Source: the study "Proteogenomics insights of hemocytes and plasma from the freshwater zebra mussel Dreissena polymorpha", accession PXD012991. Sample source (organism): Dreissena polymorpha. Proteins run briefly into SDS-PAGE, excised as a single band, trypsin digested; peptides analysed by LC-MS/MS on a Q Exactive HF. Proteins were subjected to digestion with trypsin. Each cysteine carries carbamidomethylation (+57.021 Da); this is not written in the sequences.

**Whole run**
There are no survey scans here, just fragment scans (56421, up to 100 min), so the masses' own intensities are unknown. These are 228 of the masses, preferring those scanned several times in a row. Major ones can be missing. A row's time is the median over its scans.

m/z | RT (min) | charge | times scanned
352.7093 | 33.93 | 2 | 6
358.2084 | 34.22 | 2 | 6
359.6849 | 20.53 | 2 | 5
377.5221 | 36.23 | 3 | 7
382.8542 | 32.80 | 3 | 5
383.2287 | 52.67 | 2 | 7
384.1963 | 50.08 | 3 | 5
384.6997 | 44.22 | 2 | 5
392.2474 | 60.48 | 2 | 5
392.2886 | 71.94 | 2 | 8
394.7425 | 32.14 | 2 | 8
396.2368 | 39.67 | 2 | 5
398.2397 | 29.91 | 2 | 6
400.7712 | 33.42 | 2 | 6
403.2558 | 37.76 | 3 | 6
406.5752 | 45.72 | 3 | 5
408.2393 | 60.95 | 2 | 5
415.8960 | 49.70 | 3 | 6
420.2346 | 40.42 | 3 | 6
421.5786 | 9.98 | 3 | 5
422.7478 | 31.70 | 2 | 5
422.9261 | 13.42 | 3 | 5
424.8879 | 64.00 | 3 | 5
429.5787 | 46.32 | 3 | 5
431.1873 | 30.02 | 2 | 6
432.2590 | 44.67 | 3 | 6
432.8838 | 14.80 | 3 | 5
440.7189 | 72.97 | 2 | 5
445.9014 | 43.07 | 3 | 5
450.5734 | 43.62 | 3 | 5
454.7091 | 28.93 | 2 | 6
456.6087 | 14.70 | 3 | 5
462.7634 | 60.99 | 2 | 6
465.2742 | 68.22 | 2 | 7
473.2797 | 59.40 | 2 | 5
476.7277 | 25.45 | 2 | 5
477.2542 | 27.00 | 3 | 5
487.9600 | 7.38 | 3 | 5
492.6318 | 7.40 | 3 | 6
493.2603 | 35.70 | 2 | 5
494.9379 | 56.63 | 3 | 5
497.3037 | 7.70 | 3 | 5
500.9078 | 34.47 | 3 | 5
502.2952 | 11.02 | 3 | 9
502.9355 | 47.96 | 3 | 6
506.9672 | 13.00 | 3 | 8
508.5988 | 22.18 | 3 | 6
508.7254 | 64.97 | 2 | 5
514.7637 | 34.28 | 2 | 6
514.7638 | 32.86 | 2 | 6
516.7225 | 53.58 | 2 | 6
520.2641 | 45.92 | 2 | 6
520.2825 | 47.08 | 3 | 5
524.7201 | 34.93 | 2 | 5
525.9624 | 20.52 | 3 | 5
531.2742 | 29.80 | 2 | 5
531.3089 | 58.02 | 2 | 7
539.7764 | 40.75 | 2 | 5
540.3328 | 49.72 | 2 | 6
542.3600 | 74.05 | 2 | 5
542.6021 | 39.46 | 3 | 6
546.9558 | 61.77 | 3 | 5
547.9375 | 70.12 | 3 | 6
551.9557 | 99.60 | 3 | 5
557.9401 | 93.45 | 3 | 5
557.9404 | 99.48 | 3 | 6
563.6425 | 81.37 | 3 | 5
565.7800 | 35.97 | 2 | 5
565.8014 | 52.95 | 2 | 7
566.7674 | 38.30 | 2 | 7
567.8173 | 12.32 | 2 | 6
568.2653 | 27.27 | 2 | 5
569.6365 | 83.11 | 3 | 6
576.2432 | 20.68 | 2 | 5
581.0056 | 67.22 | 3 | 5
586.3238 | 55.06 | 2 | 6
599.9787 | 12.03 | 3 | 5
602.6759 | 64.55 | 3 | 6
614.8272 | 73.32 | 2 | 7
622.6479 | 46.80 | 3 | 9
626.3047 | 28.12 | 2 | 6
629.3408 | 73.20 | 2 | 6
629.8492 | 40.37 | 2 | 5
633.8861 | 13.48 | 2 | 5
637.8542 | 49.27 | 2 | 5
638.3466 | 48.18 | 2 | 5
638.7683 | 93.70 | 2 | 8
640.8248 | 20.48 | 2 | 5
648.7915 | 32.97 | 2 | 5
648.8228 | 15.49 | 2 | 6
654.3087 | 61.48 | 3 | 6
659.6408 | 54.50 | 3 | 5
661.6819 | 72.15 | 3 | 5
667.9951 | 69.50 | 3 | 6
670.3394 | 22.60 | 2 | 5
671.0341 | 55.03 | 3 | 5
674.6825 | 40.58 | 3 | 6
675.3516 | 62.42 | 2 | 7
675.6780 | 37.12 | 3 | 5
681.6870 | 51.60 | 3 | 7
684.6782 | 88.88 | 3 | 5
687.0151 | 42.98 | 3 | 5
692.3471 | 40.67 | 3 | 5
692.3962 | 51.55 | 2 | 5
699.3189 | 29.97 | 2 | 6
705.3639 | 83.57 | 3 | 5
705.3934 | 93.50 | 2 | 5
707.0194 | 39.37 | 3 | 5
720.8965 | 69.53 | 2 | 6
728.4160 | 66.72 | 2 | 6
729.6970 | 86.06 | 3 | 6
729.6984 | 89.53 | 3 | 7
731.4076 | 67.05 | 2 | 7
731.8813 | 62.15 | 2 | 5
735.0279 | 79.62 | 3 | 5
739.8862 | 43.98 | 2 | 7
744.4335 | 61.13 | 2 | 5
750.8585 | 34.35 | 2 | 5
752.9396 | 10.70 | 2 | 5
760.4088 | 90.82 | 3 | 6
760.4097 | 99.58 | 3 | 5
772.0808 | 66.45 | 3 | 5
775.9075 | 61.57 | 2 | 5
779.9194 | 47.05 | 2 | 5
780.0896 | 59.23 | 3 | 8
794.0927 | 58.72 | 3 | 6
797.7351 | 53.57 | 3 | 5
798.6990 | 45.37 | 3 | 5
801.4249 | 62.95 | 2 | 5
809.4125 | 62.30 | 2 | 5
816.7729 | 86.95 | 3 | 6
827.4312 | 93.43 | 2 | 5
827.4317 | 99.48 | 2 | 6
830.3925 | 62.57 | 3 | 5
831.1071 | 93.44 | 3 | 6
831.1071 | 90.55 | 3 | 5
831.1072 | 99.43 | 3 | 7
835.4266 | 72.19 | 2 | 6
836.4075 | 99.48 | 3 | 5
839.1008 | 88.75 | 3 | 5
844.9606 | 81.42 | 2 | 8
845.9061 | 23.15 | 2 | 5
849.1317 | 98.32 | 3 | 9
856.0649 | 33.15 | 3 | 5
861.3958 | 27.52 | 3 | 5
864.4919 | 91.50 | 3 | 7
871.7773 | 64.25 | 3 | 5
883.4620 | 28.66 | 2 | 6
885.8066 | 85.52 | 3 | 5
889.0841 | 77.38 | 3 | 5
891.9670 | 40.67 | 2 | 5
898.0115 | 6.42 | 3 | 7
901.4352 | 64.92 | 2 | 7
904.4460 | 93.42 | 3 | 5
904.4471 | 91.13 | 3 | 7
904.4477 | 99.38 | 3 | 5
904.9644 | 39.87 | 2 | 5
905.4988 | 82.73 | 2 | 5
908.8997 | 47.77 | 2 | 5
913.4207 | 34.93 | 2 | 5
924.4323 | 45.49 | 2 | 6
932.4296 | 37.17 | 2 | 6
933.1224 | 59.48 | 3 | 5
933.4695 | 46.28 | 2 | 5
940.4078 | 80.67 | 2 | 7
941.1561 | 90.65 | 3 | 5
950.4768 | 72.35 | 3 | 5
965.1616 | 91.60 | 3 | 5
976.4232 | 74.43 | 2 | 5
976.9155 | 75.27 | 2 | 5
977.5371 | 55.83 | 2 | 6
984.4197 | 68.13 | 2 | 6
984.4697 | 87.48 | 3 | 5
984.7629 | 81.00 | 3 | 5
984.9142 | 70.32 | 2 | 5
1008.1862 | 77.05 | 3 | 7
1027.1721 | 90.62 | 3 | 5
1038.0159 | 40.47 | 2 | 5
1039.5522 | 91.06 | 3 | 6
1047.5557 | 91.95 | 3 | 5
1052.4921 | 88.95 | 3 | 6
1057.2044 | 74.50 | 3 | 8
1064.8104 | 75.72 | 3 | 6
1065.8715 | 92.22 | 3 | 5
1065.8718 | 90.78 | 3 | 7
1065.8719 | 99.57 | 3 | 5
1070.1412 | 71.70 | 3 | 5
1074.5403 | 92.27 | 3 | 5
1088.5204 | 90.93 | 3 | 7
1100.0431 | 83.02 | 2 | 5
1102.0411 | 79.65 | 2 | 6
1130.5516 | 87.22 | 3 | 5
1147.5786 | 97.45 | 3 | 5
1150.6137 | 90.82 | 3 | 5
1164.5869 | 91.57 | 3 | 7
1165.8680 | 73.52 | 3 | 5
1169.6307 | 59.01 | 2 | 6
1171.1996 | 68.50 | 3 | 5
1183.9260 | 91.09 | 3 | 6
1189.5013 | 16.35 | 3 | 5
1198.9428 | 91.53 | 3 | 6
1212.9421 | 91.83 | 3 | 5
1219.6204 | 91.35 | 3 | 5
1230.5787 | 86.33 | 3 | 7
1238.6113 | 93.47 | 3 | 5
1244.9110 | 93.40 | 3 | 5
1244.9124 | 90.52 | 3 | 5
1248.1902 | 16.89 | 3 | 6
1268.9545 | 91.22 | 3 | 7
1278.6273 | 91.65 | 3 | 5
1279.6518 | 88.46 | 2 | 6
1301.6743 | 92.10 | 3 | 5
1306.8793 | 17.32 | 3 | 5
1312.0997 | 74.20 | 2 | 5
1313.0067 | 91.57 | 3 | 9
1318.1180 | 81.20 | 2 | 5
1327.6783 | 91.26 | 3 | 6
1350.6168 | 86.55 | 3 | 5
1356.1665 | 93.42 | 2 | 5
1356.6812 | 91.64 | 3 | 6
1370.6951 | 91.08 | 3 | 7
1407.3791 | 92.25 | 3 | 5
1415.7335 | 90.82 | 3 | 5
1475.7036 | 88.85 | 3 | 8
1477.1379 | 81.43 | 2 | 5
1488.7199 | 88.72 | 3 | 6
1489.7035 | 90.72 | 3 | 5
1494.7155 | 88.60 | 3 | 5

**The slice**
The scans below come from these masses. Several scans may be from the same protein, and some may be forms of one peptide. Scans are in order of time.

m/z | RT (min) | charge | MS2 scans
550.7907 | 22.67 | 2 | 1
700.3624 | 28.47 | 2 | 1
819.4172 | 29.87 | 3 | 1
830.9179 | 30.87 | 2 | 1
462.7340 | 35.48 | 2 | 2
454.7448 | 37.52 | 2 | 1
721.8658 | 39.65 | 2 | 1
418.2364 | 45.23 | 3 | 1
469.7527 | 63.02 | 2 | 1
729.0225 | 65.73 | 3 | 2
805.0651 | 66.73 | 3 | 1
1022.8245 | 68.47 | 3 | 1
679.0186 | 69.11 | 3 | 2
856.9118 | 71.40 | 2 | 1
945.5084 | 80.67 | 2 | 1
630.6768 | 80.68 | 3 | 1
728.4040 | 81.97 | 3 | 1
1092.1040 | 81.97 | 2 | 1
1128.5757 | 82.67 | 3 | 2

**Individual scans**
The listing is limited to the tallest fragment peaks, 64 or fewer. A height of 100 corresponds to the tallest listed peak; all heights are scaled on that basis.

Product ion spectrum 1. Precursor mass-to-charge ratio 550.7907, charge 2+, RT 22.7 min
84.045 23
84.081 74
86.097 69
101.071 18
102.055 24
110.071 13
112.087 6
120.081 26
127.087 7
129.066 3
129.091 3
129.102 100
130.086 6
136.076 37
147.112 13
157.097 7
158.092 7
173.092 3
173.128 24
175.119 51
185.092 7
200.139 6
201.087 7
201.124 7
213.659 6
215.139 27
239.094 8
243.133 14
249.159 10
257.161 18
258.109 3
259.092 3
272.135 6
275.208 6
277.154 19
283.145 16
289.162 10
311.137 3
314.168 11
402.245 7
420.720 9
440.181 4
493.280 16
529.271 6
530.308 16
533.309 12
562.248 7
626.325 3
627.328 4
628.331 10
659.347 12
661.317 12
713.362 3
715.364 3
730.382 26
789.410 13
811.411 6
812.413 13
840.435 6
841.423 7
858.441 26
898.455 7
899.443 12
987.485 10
Peptide candidates:
1) IEQAEQINR | 0.99
Interpreted peaks: 84.05 -> immonium E-H2O; 86.10 -> immonium L/I; 101.07 -> immonium Q; 102.06 -> immonium E; 112.09 -> immonium R-NH3; 158.09 -> y(1)-NH3; 175.12 -> y(1); 215.14 -> a(2); 243.13 -> b(2); 272.14 -> y(2)-NH3; 289.16 -> y(2); 402.25 -> y(3); 420.72 -> y(7)-H2O++; 530.31 -> y(4); 659.35 -> y(5); 713.36 -> y(6)-NH3; 730.38 -> y(6); 812.41 -> b(7); 840.44 -> y(7)-H2O; 841.42 -> y(7)-NH3; 858.44 -> y(7); 987.49 -> y(8)

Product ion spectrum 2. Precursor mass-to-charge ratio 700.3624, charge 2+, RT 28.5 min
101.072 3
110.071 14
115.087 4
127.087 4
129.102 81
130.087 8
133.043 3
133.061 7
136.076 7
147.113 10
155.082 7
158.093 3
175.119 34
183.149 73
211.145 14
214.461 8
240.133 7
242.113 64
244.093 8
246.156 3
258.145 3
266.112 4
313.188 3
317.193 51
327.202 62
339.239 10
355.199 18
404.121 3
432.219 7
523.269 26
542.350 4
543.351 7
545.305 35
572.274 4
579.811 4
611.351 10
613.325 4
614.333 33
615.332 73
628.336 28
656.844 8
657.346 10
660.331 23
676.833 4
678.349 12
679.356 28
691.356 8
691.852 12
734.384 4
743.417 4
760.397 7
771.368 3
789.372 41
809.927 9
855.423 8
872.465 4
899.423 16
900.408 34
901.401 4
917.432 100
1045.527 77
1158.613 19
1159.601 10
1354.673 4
Peptide candidates:
1) SGPIKQEDLDAAR | 0.99
Interpreted peaks: 101.07 -> immonium Q; 127.09 -> int. GP-CO; 155.08 -> int. GP; 158.09 -> y(1)-NH3; 175.12 -> y(1); 183.15 -> int. PI-CO; 211.15 -> int. PI; 242.11 -> b(3); 246.16 -> y(2); 317.19 -> y(3); 327.20 -> a(4); 339.24 -> int. PIK; 355.20 -> b(4); 432.22 -> y(4); 523.27 -> y(9)++; 545.31 -> y(5); 579.81 -> y(10)++; 611.35 -> b(6); 628.34 -> y(11)++; 656.84 -> y(12)++; 657.35 -> y(12)++ isotope; 660.33 -> y(6); 691.36 -> parent-H2O++; 691.85 -> parent-NH3++; 771.37 -> y(7)-H2O; 789.37 -> y(7); 855.42 -> b(8); 899.42 -> y(8)-H2O; 900.41 -> y(8)-NH3; 917.43 -> y(8); 1045.53 -> y(9); 1158.61 -> y(10)

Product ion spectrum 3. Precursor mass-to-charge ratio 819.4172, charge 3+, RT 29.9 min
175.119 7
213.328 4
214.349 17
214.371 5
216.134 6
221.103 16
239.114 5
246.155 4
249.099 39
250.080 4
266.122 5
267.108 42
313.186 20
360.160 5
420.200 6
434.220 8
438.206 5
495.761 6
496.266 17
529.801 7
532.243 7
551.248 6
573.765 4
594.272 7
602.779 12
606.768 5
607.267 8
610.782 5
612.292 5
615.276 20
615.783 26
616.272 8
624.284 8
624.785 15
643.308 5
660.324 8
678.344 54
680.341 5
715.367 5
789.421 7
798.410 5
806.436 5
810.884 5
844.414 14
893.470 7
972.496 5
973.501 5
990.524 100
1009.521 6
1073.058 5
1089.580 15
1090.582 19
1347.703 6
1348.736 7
Peptide candidates: no reliable match

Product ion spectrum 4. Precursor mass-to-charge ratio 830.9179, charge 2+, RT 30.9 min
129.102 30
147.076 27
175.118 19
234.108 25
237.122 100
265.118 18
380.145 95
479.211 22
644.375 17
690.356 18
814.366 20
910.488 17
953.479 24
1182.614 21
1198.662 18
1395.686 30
Peptide candidates:
1) TYDVINKHQVGATSQ | 0.90
Interpreted peaks: 147.08 -> y(1); 234.11 -> y(2); 237.12 -> a(2); 265.12 -> b(2); 380.15 -> b(3); 479.21 -> b(4); 690.36 -> y(13)-NH3++; 953.48 -> b(8)-H2O; 1182.61 -> y(11)

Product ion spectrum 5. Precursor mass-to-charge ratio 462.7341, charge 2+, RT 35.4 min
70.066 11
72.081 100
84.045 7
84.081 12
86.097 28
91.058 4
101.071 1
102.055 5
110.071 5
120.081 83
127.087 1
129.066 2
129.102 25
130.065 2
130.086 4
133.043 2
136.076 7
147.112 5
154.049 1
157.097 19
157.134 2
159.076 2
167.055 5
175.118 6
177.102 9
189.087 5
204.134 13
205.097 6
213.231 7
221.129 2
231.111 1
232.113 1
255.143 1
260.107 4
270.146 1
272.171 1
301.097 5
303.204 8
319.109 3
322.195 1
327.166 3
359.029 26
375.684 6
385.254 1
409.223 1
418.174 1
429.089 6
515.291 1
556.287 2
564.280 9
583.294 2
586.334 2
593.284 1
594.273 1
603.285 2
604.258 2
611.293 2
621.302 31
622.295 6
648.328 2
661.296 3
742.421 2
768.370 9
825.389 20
Peptide candidates:
1) VGFGTCVGK | 0.99
Interpreted peaks: 72.08 -> immonium V; 84.08 -> immonium K-NH3; 120.08 -> immonium F; 129.10 -> a(2); 130.09 -> y(1)-NH3; 133.04 -> immonium C(cam); 147.11 -> y(1); 157.10 -> b(2); 159.08 -> int. GT; 177.10 -> int. GF-CO; 204.13 -> y(2); 205.10 -> int. GF; 232.11 -> int. CV-CO; 260.11 -> int. CV; 301.10 -> int. GTC-H2O; 303.20 -> y(3); 319.11 -> int. GTC; 375.68 -> y(7)-H2O++; 418.17 -> int. GTCV; 564.28 -> y(5); 604.26 -> b(6)-H2O; 621.30 -> y(6); 768.37 -> y(7); 825.39 -> y(8)

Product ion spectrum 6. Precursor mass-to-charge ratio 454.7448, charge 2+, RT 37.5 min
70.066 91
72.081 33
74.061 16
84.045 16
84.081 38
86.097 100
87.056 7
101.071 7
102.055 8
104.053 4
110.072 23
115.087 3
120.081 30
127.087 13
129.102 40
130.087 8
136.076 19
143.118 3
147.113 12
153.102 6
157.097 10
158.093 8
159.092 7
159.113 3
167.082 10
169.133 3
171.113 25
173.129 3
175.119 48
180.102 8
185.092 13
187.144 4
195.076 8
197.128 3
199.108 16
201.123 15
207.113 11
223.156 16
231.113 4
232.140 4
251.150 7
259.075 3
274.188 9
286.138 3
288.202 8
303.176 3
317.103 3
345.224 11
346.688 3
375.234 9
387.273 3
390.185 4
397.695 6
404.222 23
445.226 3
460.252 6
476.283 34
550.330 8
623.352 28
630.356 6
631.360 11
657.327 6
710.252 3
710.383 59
Peptide candidates:
1) TPSFTVTR | 0.98
Interpreted peaks: 70.07 -> immonium P; 72.08 -> immonium V; 74.06 -> a(1); 120.08 -> immonium F; 157.10 -> int. PS-CO; 158.09 -> y(1)-NH3; 167.08 -> int. PS-H2O; 171.11 -> a(2); 173.13 -> int. TV-CO; 175.12 -> y(1); 185.09 -> int. PS; 199.11 -> b(2); 201.12 -> int. TV; 286.14 -> b(3); 303.18 -> y(5)-H2O++; 346.69 -> y(6)-H2O++; 375.23 -> y(3); 404.22 -> y(7)++; 476.28 -> y(4); 623.35 -> y(5); 710.38 -> y(6)

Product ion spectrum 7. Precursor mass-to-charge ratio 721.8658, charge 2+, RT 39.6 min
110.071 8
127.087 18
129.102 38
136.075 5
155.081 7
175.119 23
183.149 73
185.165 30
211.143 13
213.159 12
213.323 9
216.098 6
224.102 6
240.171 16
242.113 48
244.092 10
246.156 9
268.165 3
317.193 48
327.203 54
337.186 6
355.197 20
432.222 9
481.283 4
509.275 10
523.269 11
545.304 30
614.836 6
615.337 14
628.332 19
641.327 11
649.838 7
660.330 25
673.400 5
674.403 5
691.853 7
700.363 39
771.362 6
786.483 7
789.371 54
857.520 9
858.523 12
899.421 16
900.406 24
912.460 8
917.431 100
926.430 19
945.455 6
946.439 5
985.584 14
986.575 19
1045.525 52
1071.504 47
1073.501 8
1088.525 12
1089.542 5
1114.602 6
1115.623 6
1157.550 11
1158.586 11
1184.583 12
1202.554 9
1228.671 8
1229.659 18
Against scan 2, this peptide measures about 43.01 Da heavier. Shared peaks include that scan's y(1), y(2), y(3), y(4), y(5), y(6), y(7) and y(8). Moved by the same mass, divided by the ion's charge: that scan's y(9) to 1088.53, y(11)++ to 649.84.
Peptide candidates:
1) SGPIK[Carbamyl]QEDLDAAR | 0.90
Interpreted peaks: 127.09 -> int. GP-CO; 155.08 -> int. GP; 175.12 -> y(1); 183.15 -> int. PI-CO; 211.14 -> int. PI; 224.10 -> b(3)-H2O; 242.11 -> b(3); 246.16 -> y(2); 268.17 -> int. GPI; 317.19 -> y(3); 327.20 -> a(4); 337.19 -> b(4)-H2O; 355.20 -> b(4); 432.22 -> y(4); 509.28 -> b(5)-NH3; 545.30 -> y(5); 641.33 -> y(11)-NH3++; 649.84 -> y(11)++; 660.33 -> y(6); 771.36 -> y(7)-H2O; 789.37 -> y(7); 899.42 -> y(8)-H2O; 900.41 -> y(8)-NH3; 917.43 -> y(8); 1071.50 -> y(9)-NH3; 1088.53 -> y(9); 1184.58 -> y(10)-NH3

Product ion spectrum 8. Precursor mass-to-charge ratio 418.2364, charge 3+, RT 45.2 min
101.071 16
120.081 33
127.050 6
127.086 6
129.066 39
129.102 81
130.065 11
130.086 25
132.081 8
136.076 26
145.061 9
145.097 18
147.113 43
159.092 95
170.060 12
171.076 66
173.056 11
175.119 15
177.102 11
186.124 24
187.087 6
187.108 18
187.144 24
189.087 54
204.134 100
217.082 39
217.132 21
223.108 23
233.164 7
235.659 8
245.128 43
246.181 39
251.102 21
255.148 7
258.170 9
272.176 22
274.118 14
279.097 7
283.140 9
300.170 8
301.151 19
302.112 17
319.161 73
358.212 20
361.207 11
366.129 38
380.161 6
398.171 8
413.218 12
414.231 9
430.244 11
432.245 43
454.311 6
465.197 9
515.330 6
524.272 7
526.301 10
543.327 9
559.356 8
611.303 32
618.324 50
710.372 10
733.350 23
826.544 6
Peptide candidates:
1) GKPFIVSYDVK | 0.99
Interpreted peaks: 120.08 -> immonium F; 129.10 -> y(1)-H2O; 130.09 -> y(1)-NH3; 136.08 -> immonium Y; 147.11 -> y(1); 186.12 -> b(2); 246.18 -> y(2); 361.21 -> y(3); 413.22 -> b(4)-NH3; 430.24 -> b(4); 515.33 -> a(5); 524.27 -> y(4); 526.30 -> b(5)-NH3; 543.33 -> b(5); 611.30 -> y(5); 710.37 -> y(6)
Probable second peptide in the scan: TDWLDGK (2+, m/z 417.70): 204.13 -> y(2); 217.08 -> b(2); 319.16 -> y(3); 432.25 -> y(4); 618.32 -> y(5); 733.35 -> y(6)

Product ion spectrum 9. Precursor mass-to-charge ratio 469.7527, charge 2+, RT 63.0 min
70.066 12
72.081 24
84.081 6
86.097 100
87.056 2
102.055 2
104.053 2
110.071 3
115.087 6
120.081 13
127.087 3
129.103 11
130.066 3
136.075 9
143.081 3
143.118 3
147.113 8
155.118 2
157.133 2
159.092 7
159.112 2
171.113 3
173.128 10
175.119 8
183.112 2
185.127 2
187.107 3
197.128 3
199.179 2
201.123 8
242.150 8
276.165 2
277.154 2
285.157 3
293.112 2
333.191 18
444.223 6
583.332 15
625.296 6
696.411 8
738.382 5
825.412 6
Peptide candidates:
1) LSLYEWK | 0.99
Interpreted peaks: 84.08 -> immonium K-NH3; 86.10 -> immonium L/I; 102.06 -> immonium E; 129.10 -> y(1)-H2O; 136.08 -> immonium Y; 147.11 -> y(1); 159.09 -> immonium W; 173.13 -> a(2); 183.11 -> b(2)-H2O; 201.12 -> b(2); 277.15 -> int. LY; 293.11 -> int. YE; 333.19 -> y(2); 444.22 -> y(3)-H2O; 625.30 -> y(4); 738.38 -> y(5); 825.41 -> y(6)

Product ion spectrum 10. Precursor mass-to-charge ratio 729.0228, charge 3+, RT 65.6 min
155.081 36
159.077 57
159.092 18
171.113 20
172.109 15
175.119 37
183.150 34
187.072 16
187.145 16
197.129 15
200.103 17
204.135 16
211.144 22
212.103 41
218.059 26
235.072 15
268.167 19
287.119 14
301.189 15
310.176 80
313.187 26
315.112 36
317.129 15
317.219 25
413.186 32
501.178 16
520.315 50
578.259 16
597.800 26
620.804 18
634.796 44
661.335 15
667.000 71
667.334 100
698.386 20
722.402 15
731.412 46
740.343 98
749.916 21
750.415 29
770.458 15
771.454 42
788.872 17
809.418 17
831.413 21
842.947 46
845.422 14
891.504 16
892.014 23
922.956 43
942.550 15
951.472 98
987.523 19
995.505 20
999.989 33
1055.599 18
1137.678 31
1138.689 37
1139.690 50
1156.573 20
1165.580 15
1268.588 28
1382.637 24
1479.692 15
Peptide candidates:
1) DAPGCGEWTRPNIPNPLYK | 0.99
Interpreted peaks: 159.08 -> a(2); 159.09 -> immonium W; 187.07 -> b(2); 310.18 -> y(2); 315.11 -> int. PGC; 501.18 -> b(5); 520.32 -> y(4); 667.00 -> y(17)+++; 667.33 -> y(17)+++ isotope; 731.41 -> y(6); 749.92 -> y(12)++; 750.42 -> y(12)++ isotope; 842.95 -> y(14)++; 922.96 -> y(15)++; 951.47 -> y(16)++; 999.99 -> y(17)++; 1055.60 -> y(9)

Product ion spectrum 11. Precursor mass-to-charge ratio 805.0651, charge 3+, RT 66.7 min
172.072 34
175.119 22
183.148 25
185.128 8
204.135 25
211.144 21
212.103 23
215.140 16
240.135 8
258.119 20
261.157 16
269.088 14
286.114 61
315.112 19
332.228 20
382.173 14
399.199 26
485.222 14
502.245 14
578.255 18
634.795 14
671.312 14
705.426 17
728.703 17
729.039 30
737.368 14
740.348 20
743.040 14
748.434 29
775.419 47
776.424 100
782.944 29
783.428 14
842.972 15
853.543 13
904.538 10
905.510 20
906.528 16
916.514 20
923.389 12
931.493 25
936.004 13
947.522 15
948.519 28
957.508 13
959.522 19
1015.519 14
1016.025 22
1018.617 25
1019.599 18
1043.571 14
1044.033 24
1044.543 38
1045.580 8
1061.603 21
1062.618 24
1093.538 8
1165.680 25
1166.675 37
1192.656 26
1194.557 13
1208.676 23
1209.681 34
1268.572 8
Peptide candidates: unassigned

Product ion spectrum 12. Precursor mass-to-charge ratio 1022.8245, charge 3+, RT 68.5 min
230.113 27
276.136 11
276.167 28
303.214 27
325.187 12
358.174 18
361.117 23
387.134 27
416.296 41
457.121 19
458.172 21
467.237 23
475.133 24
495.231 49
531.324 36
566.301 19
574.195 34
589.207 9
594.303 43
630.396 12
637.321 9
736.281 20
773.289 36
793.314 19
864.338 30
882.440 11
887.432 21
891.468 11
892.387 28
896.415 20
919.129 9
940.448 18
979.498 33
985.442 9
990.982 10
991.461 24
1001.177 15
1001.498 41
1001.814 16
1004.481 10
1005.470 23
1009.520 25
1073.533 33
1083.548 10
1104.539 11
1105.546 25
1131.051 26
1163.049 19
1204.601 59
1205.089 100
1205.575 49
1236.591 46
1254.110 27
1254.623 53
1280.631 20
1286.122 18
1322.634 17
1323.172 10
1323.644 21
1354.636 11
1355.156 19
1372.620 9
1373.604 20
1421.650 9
Peptide candidates:
1) TQQHVFDETSLNSFM[Oxidation]ALGRPAWQETR isolated at M+1 | 0.90
Interpreted peaks: 230.11 -> b(2); 276.17 -> y(2); 358.17 -> b(3); 467.24 -> a(4); 495.23 -> b(4); 594.30 -> b(5); 887.43 -> y(7); 985.44 -> b(8); 1083.55 -> y(9)-NH3; 1105.55 -> y(19)++; 1131.05 -> y(20)-CH4SO++; 1163.05 -> y(20)++; 1236.59 -> y(21)++; 1286.12 -> y(22)++; 1322.63 -> b(23)-NH3++; 1354.64 -> y(23)++

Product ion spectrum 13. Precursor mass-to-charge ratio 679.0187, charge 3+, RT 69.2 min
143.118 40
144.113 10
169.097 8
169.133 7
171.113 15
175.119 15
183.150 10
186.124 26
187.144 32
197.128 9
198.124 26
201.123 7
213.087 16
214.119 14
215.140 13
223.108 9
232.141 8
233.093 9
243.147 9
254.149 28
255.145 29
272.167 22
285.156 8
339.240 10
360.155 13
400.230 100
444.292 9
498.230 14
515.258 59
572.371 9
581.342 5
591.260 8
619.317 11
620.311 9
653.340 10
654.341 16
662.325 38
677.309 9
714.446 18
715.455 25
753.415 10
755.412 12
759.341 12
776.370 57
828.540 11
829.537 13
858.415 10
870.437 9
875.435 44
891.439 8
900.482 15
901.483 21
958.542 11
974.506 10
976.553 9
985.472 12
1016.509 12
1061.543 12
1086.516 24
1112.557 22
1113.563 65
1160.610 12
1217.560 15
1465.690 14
Peptide candidates: unidentified

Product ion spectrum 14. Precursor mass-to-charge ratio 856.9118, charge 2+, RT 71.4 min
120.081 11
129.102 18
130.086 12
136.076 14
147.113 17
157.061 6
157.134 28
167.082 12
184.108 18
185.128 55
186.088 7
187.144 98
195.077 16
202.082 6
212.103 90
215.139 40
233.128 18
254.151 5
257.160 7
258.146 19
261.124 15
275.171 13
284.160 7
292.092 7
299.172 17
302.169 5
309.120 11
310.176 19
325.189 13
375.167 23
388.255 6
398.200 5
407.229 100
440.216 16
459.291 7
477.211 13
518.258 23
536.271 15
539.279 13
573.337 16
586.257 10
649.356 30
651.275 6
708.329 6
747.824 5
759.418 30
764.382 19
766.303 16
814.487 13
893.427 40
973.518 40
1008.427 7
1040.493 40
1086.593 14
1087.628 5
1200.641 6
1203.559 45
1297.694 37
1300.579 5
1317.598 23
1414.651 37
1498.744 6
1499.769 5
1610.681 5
Peptide candidates:
1) IANPNYFEDLEPYK | 0.99
Interpreted peaks: 120.08 -> immonium F; 129.10 -> y(1)-H2O; 130.09 -> y(1)-NH3; 136.08 -> immonium Y; 147.11 -> y(1); 157.13 -> a(2); 184.11 -> int. NP-CO; 185.13 -> b(2); 186.09 -> int. AN; 212.10 -> int. NP; 233.13 -> int. PY-CO; 261.12 -> int. PY; 299.17 -> b(3); 310.18 -> y(2); 375.17 -> int. PNY; 407.23 -> y(3); 518.26 -> y(4)-H2O; 536.27 -> y(4); 649.36 -> y(5); 651.28 -> int. PNYFE; 764.38 -> y(6); 766.30 -> int. PNYFED; 893.43 -> y(7); 1040.49 -> y(8); 1203.56 -> y(9); 1300.58 -> y(10)-NH3; 1317.60 -> y(10); 1414.65 -> y(11)

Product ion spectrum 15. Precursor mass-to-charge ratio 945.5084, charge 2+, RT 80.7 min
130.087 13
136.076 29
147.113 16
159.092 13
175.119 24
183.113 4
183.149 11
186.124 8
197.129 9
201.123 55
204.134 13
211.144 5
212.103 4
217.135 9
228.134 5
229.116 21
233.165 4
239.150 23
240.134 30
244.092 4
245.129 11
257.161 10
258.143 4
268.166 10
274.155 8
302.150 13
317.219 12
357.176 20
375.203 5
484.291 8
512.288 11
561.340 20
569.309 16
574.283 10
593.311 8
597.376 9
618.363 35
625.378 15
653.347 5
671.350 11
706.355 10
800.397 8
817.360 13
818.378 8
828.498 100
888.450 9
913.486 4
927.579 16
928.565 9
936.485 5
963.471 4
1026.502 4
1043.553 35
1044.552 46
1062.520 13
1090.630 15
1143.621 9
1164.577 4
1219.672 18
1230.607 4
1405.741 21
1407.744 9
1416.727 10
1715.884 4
Peptide candidates:
1) DIQKWEYVPLGPFLGK | 0.99
Interpreted peaks: 130.09 -> y(1)-NH3; 136.08 -> immonium Y; 147.11 -> y(1); 159.09 -> immonium W; 183.15 -> int. PL-CO; 186.12 -> y(2)-H2O; 197.13 -> int. VP; 201.12 -> a(2); 204.13 -> y(2); 211.14 -> int. PL; 217.14 -> int. PF-CO; 229.12 -> b(2); 245.13 -> int. PF; 257.16 -> int. QK; 268.17 -> int. PLG; 302.15 -> int. GPF; 317.22 -> y(3); 357.18 -> b(3); 512.29 -> int. PLGPF; 561.34 -> y(5); 618.36 -> y(6); 653.35 -> b(5)-H2O; 671.35 -> b(5); 800.40 -> b(6); 828.50 -> y(8); 1062.52 -> b(8); 1090.63 -> y(10); 1219.67 -> y(11); 1405.74 -> y(12)

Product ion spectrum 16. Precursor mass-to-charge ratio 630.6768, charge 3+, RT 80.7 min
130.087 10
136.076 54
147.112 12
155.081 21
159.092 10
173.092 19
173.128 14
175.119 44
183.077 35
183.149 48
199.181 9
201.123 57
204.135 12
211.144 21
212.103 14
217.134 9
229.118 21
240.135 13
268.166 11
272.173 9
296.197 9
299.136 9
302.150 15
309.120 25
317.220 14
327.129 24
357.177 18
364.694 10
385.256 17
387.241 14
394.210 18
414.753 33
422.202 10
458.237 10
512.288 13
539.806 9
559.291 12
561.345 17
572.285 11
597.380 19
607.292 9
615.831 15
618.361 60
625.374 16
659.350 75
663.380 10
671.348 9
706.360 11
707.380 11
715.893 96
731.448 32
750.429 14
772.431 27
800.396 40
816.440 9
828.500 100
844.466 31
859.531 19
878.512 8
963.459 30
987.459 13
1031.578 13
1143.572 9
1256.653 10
The same neutral mass as scan 15, at another charge and at about the same time. Shared peaks include that scan's b(5), b(6), y(1), y(2), y(3), y(5), y(6) and y(8).
Peptide candidates:
1) DIQKWEYVPLGPFLGK | 0.99
Interpreted peaks: 130.09 -> y(1)-NH3; 136.08 -> immonium Y; 147.11 -> y(1); 159.09 -> immonium W; 201.12 -> a(2); 204.14 -> y(2); 229.12 -> b(2); 268.17 -> int. PLG; 302.15 -> int. GPF; 317.22 -> y(3); 357.18 -> b(3); 414.75 -> y(8)++; 512.29 -> int. PLGPF; 561.35 -> y(5); 572.29 -> int. QKWE; 607.29 -> int. KWEY; 618.36 -> y(6); 625.37 -> int. PLGPFL; 671.35 -> b(5); 731.45 -> y(7); 800.40 -> b(6); 828.50 -> y(8); 963.46 -> b(7)

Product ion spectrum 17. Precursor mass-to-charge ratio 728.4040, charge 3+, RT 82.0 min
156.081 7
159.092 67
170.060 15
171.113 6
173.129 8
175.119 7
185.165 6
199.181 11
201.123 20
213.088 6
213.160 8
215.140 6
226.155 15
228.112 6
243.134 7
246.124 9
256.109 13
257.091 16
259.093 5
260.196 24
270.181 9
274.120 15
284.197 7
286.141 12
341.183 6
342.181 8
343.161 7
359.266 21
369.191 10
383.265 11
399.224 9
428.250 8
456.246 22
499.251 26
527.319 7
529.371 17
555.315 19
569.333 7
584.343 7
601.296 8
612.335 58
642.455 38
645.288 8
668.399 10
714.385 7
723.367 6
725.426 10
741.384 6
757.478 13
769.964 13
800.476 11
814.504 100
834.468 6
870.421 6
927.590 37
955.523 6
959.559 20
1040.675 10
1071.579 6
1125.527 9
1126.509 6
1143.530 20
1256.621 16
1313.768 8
Peptide candidates:
1) WSLEEPKDSALIGDLGLVLK | 0.99
Interpreted peaks: 159.09 -> immonium W; 171.11 -> int. IG; 173.13 -> int. SL-CO; 185.17 -> int. LV-CO; 201.12 -> int. SL; 213.16 -> int. LV; 215.14 -> int. LE-CO; 226.16 -> int. PK; 243.13 -> int. LE; 246.12 -> a(2); 256.11 -> b(2)-H2O; 259.09 -> int. EE; 260.20 -> y(2); 270.18 -> int. GLV; 274.12 -> b(2); 284.20 -> int. LIG; 286.14 -> int. IGD; 341.18 -> int. PKD; 343.16 -> int. GDLG; 359.27 -> y(3); 369.19 -> b(3)-H2O; 383.27 -> int. LGLV; 399.22 -> int. LIGD; 499.25 -> int. PKDSA; 529.37 -> y(5); 612.34 -> int. PKDSAL; 642.46 -> y(6); 645.29 -> b(5); 757.48 -> y(7); 769.96 -> y(15)++; 814.50 -> y(8); 927.59 -> y(9); 1040.68 -> y(10); 1125.53 -> b(10)-H2O; 1126.51 -> b(10)-NH3; 1143.53 -> b(10); 1256.62 -> b(11); 1313.77 -> y(13)

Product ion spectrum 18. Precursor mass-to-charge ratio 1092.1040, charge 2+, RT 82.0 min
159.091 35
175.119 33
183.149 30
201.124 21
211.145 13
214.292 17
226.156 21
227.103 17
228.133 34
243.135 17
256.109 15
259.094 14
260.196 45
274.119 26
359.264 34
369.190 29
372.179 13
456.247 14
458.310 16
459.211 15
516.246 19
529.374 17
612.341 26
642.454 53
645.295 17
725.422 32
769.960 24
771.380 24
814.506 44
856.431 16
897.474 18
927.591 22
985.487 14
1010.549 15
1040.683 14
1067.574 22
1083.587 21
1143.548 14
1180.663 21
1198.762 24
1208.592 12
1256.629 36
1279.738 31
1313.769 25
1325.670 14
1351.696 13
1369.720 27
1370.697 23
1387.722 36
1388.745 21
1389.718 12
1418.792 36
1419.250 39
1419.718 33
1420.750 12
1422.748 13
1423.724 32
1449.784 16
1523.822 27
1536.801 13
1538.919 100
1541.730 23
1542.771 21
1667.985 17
The same neutral mass as scan 17, in a different charge state and at about the same time. Shared peaks include scan 17's y(3), y(5), y(6), y(8), y(9), y(10), y(13) and y(15)++.
Peptide candidates:
1) WSLEEPKDSALIGDLGLVLK | 0.99
Interpreted peaks: 159.09 -> immonium W; 201.12 -> int. SL; 226.16 -> int. PK; 227.10 -> int. EP; 243.14 -> int. LE; 256.11 -> b(2)-H2O; 259.09 -> int. EE; 260.20 -> y(2); 274.12 -> b(2); 359.26 -> y(3); 369.19 -> b(3)-H2O; 372.18 -> int. LEE; 459.21 -> int. SLEE; 516.25 -> b(4); 529.37 -> y(5); 612.34 -> int. PKDSAL; 642.45 -> y(6); 645.30 -> b(5); 769.96 -> y(15)++; 771.38 -> b(14)++; 814.51 -> y(8); 856.43 -> b(16)++; 927.59 -> y(9); 1010.55 -> b(19)-NH3++; 1040.68 -> y(10); 1083.59 -> parent-NH3++; 1143.55 -> b(10); 1198.76 -> y(12); 1256.63 -> b(11); 1313.77 -> y(13); 1351.70 -> b(12)-H2O; 1369.72 -> b(12); 1538.92 -> y(15); 1541.73 -> b(14); 1667.99 -> y(16)

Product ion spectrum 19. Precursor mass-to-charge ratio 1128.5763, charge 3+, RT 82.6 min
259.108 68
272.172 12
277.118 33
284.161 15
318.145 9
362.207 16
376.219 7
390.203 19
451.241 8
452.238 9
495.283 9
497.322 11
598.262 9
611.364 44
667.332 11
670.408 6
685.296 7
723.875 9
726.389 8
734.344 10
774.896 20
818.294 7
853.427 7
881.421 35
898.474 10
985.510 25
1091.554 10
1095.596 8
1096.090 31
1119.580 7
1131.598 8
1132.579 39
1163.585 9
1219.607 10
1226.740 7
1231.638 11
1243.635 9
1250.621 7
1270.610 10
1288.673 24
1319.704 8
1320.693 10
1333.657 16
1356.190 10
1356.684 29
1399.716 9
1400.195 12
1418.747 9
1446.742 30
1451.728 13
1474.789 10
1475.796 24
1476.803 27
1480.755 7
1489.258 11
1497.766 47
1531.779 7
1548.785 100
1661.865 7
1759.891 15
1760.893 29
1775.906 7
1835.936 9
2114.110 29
Peptide candidates:
1) [Acetyl]-SFIPVSPESHFPIQNLPYGVFSTADNPKPR | 0.99
Interpreted peaks: 259.11 -> b(2)-H2O; 272.17 -> y(2); 277.12 -> b(2); 284.16 -> int. PVS; 318.15 -> int. PYG; 362.21 -> a(3); 390.20 -> b(3); 497.32 -> y(4); 598.26 -> int. PESHF; 611.36 -> y(5); 726.39 -> y(6); 774.90 -> y(14)++; 853.43 -> b(15)-NH3++; 898.47 -> y(8); 985.51 -> y(9); 1132.58 -> y(10); 1231.64 -> y(11); 1243.64 -> b(22)++; 1270.61 -> b(11); 1288.67 -> y(12); 1356.19 -> y(24)++; 1356.68 -> y(24)++ isotope; 1399.72 -> y(25)++; 1451.73 -> y(13); 1480.76 -> b(13); 1489.26 -> y(27)-NH3++; 1497.77 -> y(27)++; 1548.79 -> y(14); 1661.87 -> y(15); 1775.91 -> y(16); 1835.94 -> b(16); 2114.11 -> y(19)

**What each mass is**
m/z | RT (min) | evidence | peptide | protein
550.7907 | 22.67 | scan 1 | IEQAEQINR | Mitochondria-eating protein (A0A9D4HCR6)
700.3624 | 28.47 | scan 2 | SGPIKQEDLDAAR | Calnexin (A0A9D4HD71)
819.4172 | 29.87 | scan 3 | not assigned | -
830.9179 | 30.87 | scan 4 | TYDVINKHQVGATSQ | Uncharacterized protein (A0A9D3YQJ7)
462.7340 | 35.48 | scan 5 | VGFGTCVGK | Fumarylacetoacetase (A0A9D4EQU1)
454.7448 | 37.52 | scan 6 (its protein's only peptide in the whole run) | TPSFTVTR | D-isomer specific 2-hydroxyacid dehydrogenase NAD-binding domain-containing protein (A0A9D4ECE6) (rests on one peptide)
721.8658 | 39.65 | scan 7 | SGPIK[Carbamyl]QEDLDAAR | Calnexin (A0A9D4HD71)
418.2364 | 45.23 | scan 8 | GKPFIVSYDVK | Calnexin (A0A9D4HD71)
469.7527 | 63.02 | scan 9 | LSLYEWK | Uncharacterized protein (A0A9D3YQJ7)
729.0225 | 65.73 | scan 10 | DAPGCGEWTRPNIPNPLYK | Calnexin (A0A9D4HD71)
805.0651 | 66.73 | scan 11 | not assigned | -
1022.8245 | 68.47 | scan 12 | TQQHVFDETSLNSFM[Oxidation]ALGRPAWQETR isolated at M+1 | Fumarylacetoacetase (A0A9D4EQU1)
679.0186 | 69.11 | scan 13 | not assigned | -
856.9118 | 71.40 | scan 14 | IANPNYFEDLEPYK | Calnexin (A0A9D4HD71)
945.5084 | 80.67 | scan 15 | DIQKWEYVPLGPFLGK | Fumarylacetoacetase (A0A9D4EQU1)
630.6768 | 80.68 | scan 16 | DIQKWEYVPLGPFLGK | Fumarylacetoacetase (A0A9D4EQU1)
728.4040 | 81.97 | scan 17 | WSLEEPKDSALIGDLGLVLK | Calnexin (A0A9D4HD71)
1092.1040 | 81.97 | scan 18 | WSLEEPKDSALIGDLGLVLK | Calnexin (A0A9D4HD71)
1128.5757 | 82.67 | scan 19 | [Acetyl]-SFIPVSPESHFPIQNLPYGVFSTADNPKPR | Fumarylacetoacetase (A0A9D4EQU1)

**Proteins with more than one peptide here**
- Scans 2, 7, 8, 10, 14, 17 and 18: 5 peptides of Calnexin (DPMN_073449, A0A9D4HD71). These scans cover residues 98-117, 137-147, 356-374, 396-409 and 501-513 of its 604 residues.
- Scans 4 and 9: 2 peptides of Uncharacterized protein (DPMN_080275, A0A9D3YQJ7). These scans cover residues 134-140 and 164-178 of its 178 residues.
- Scans 5, 12, 15, 16 and 19: 4 peptides of Fumarylacetoacetase (DPMN_162591, A0A9D4EQU1). These scans cover residues 2-31, 57-82, 238-253 and 403-411 of its 418 residues.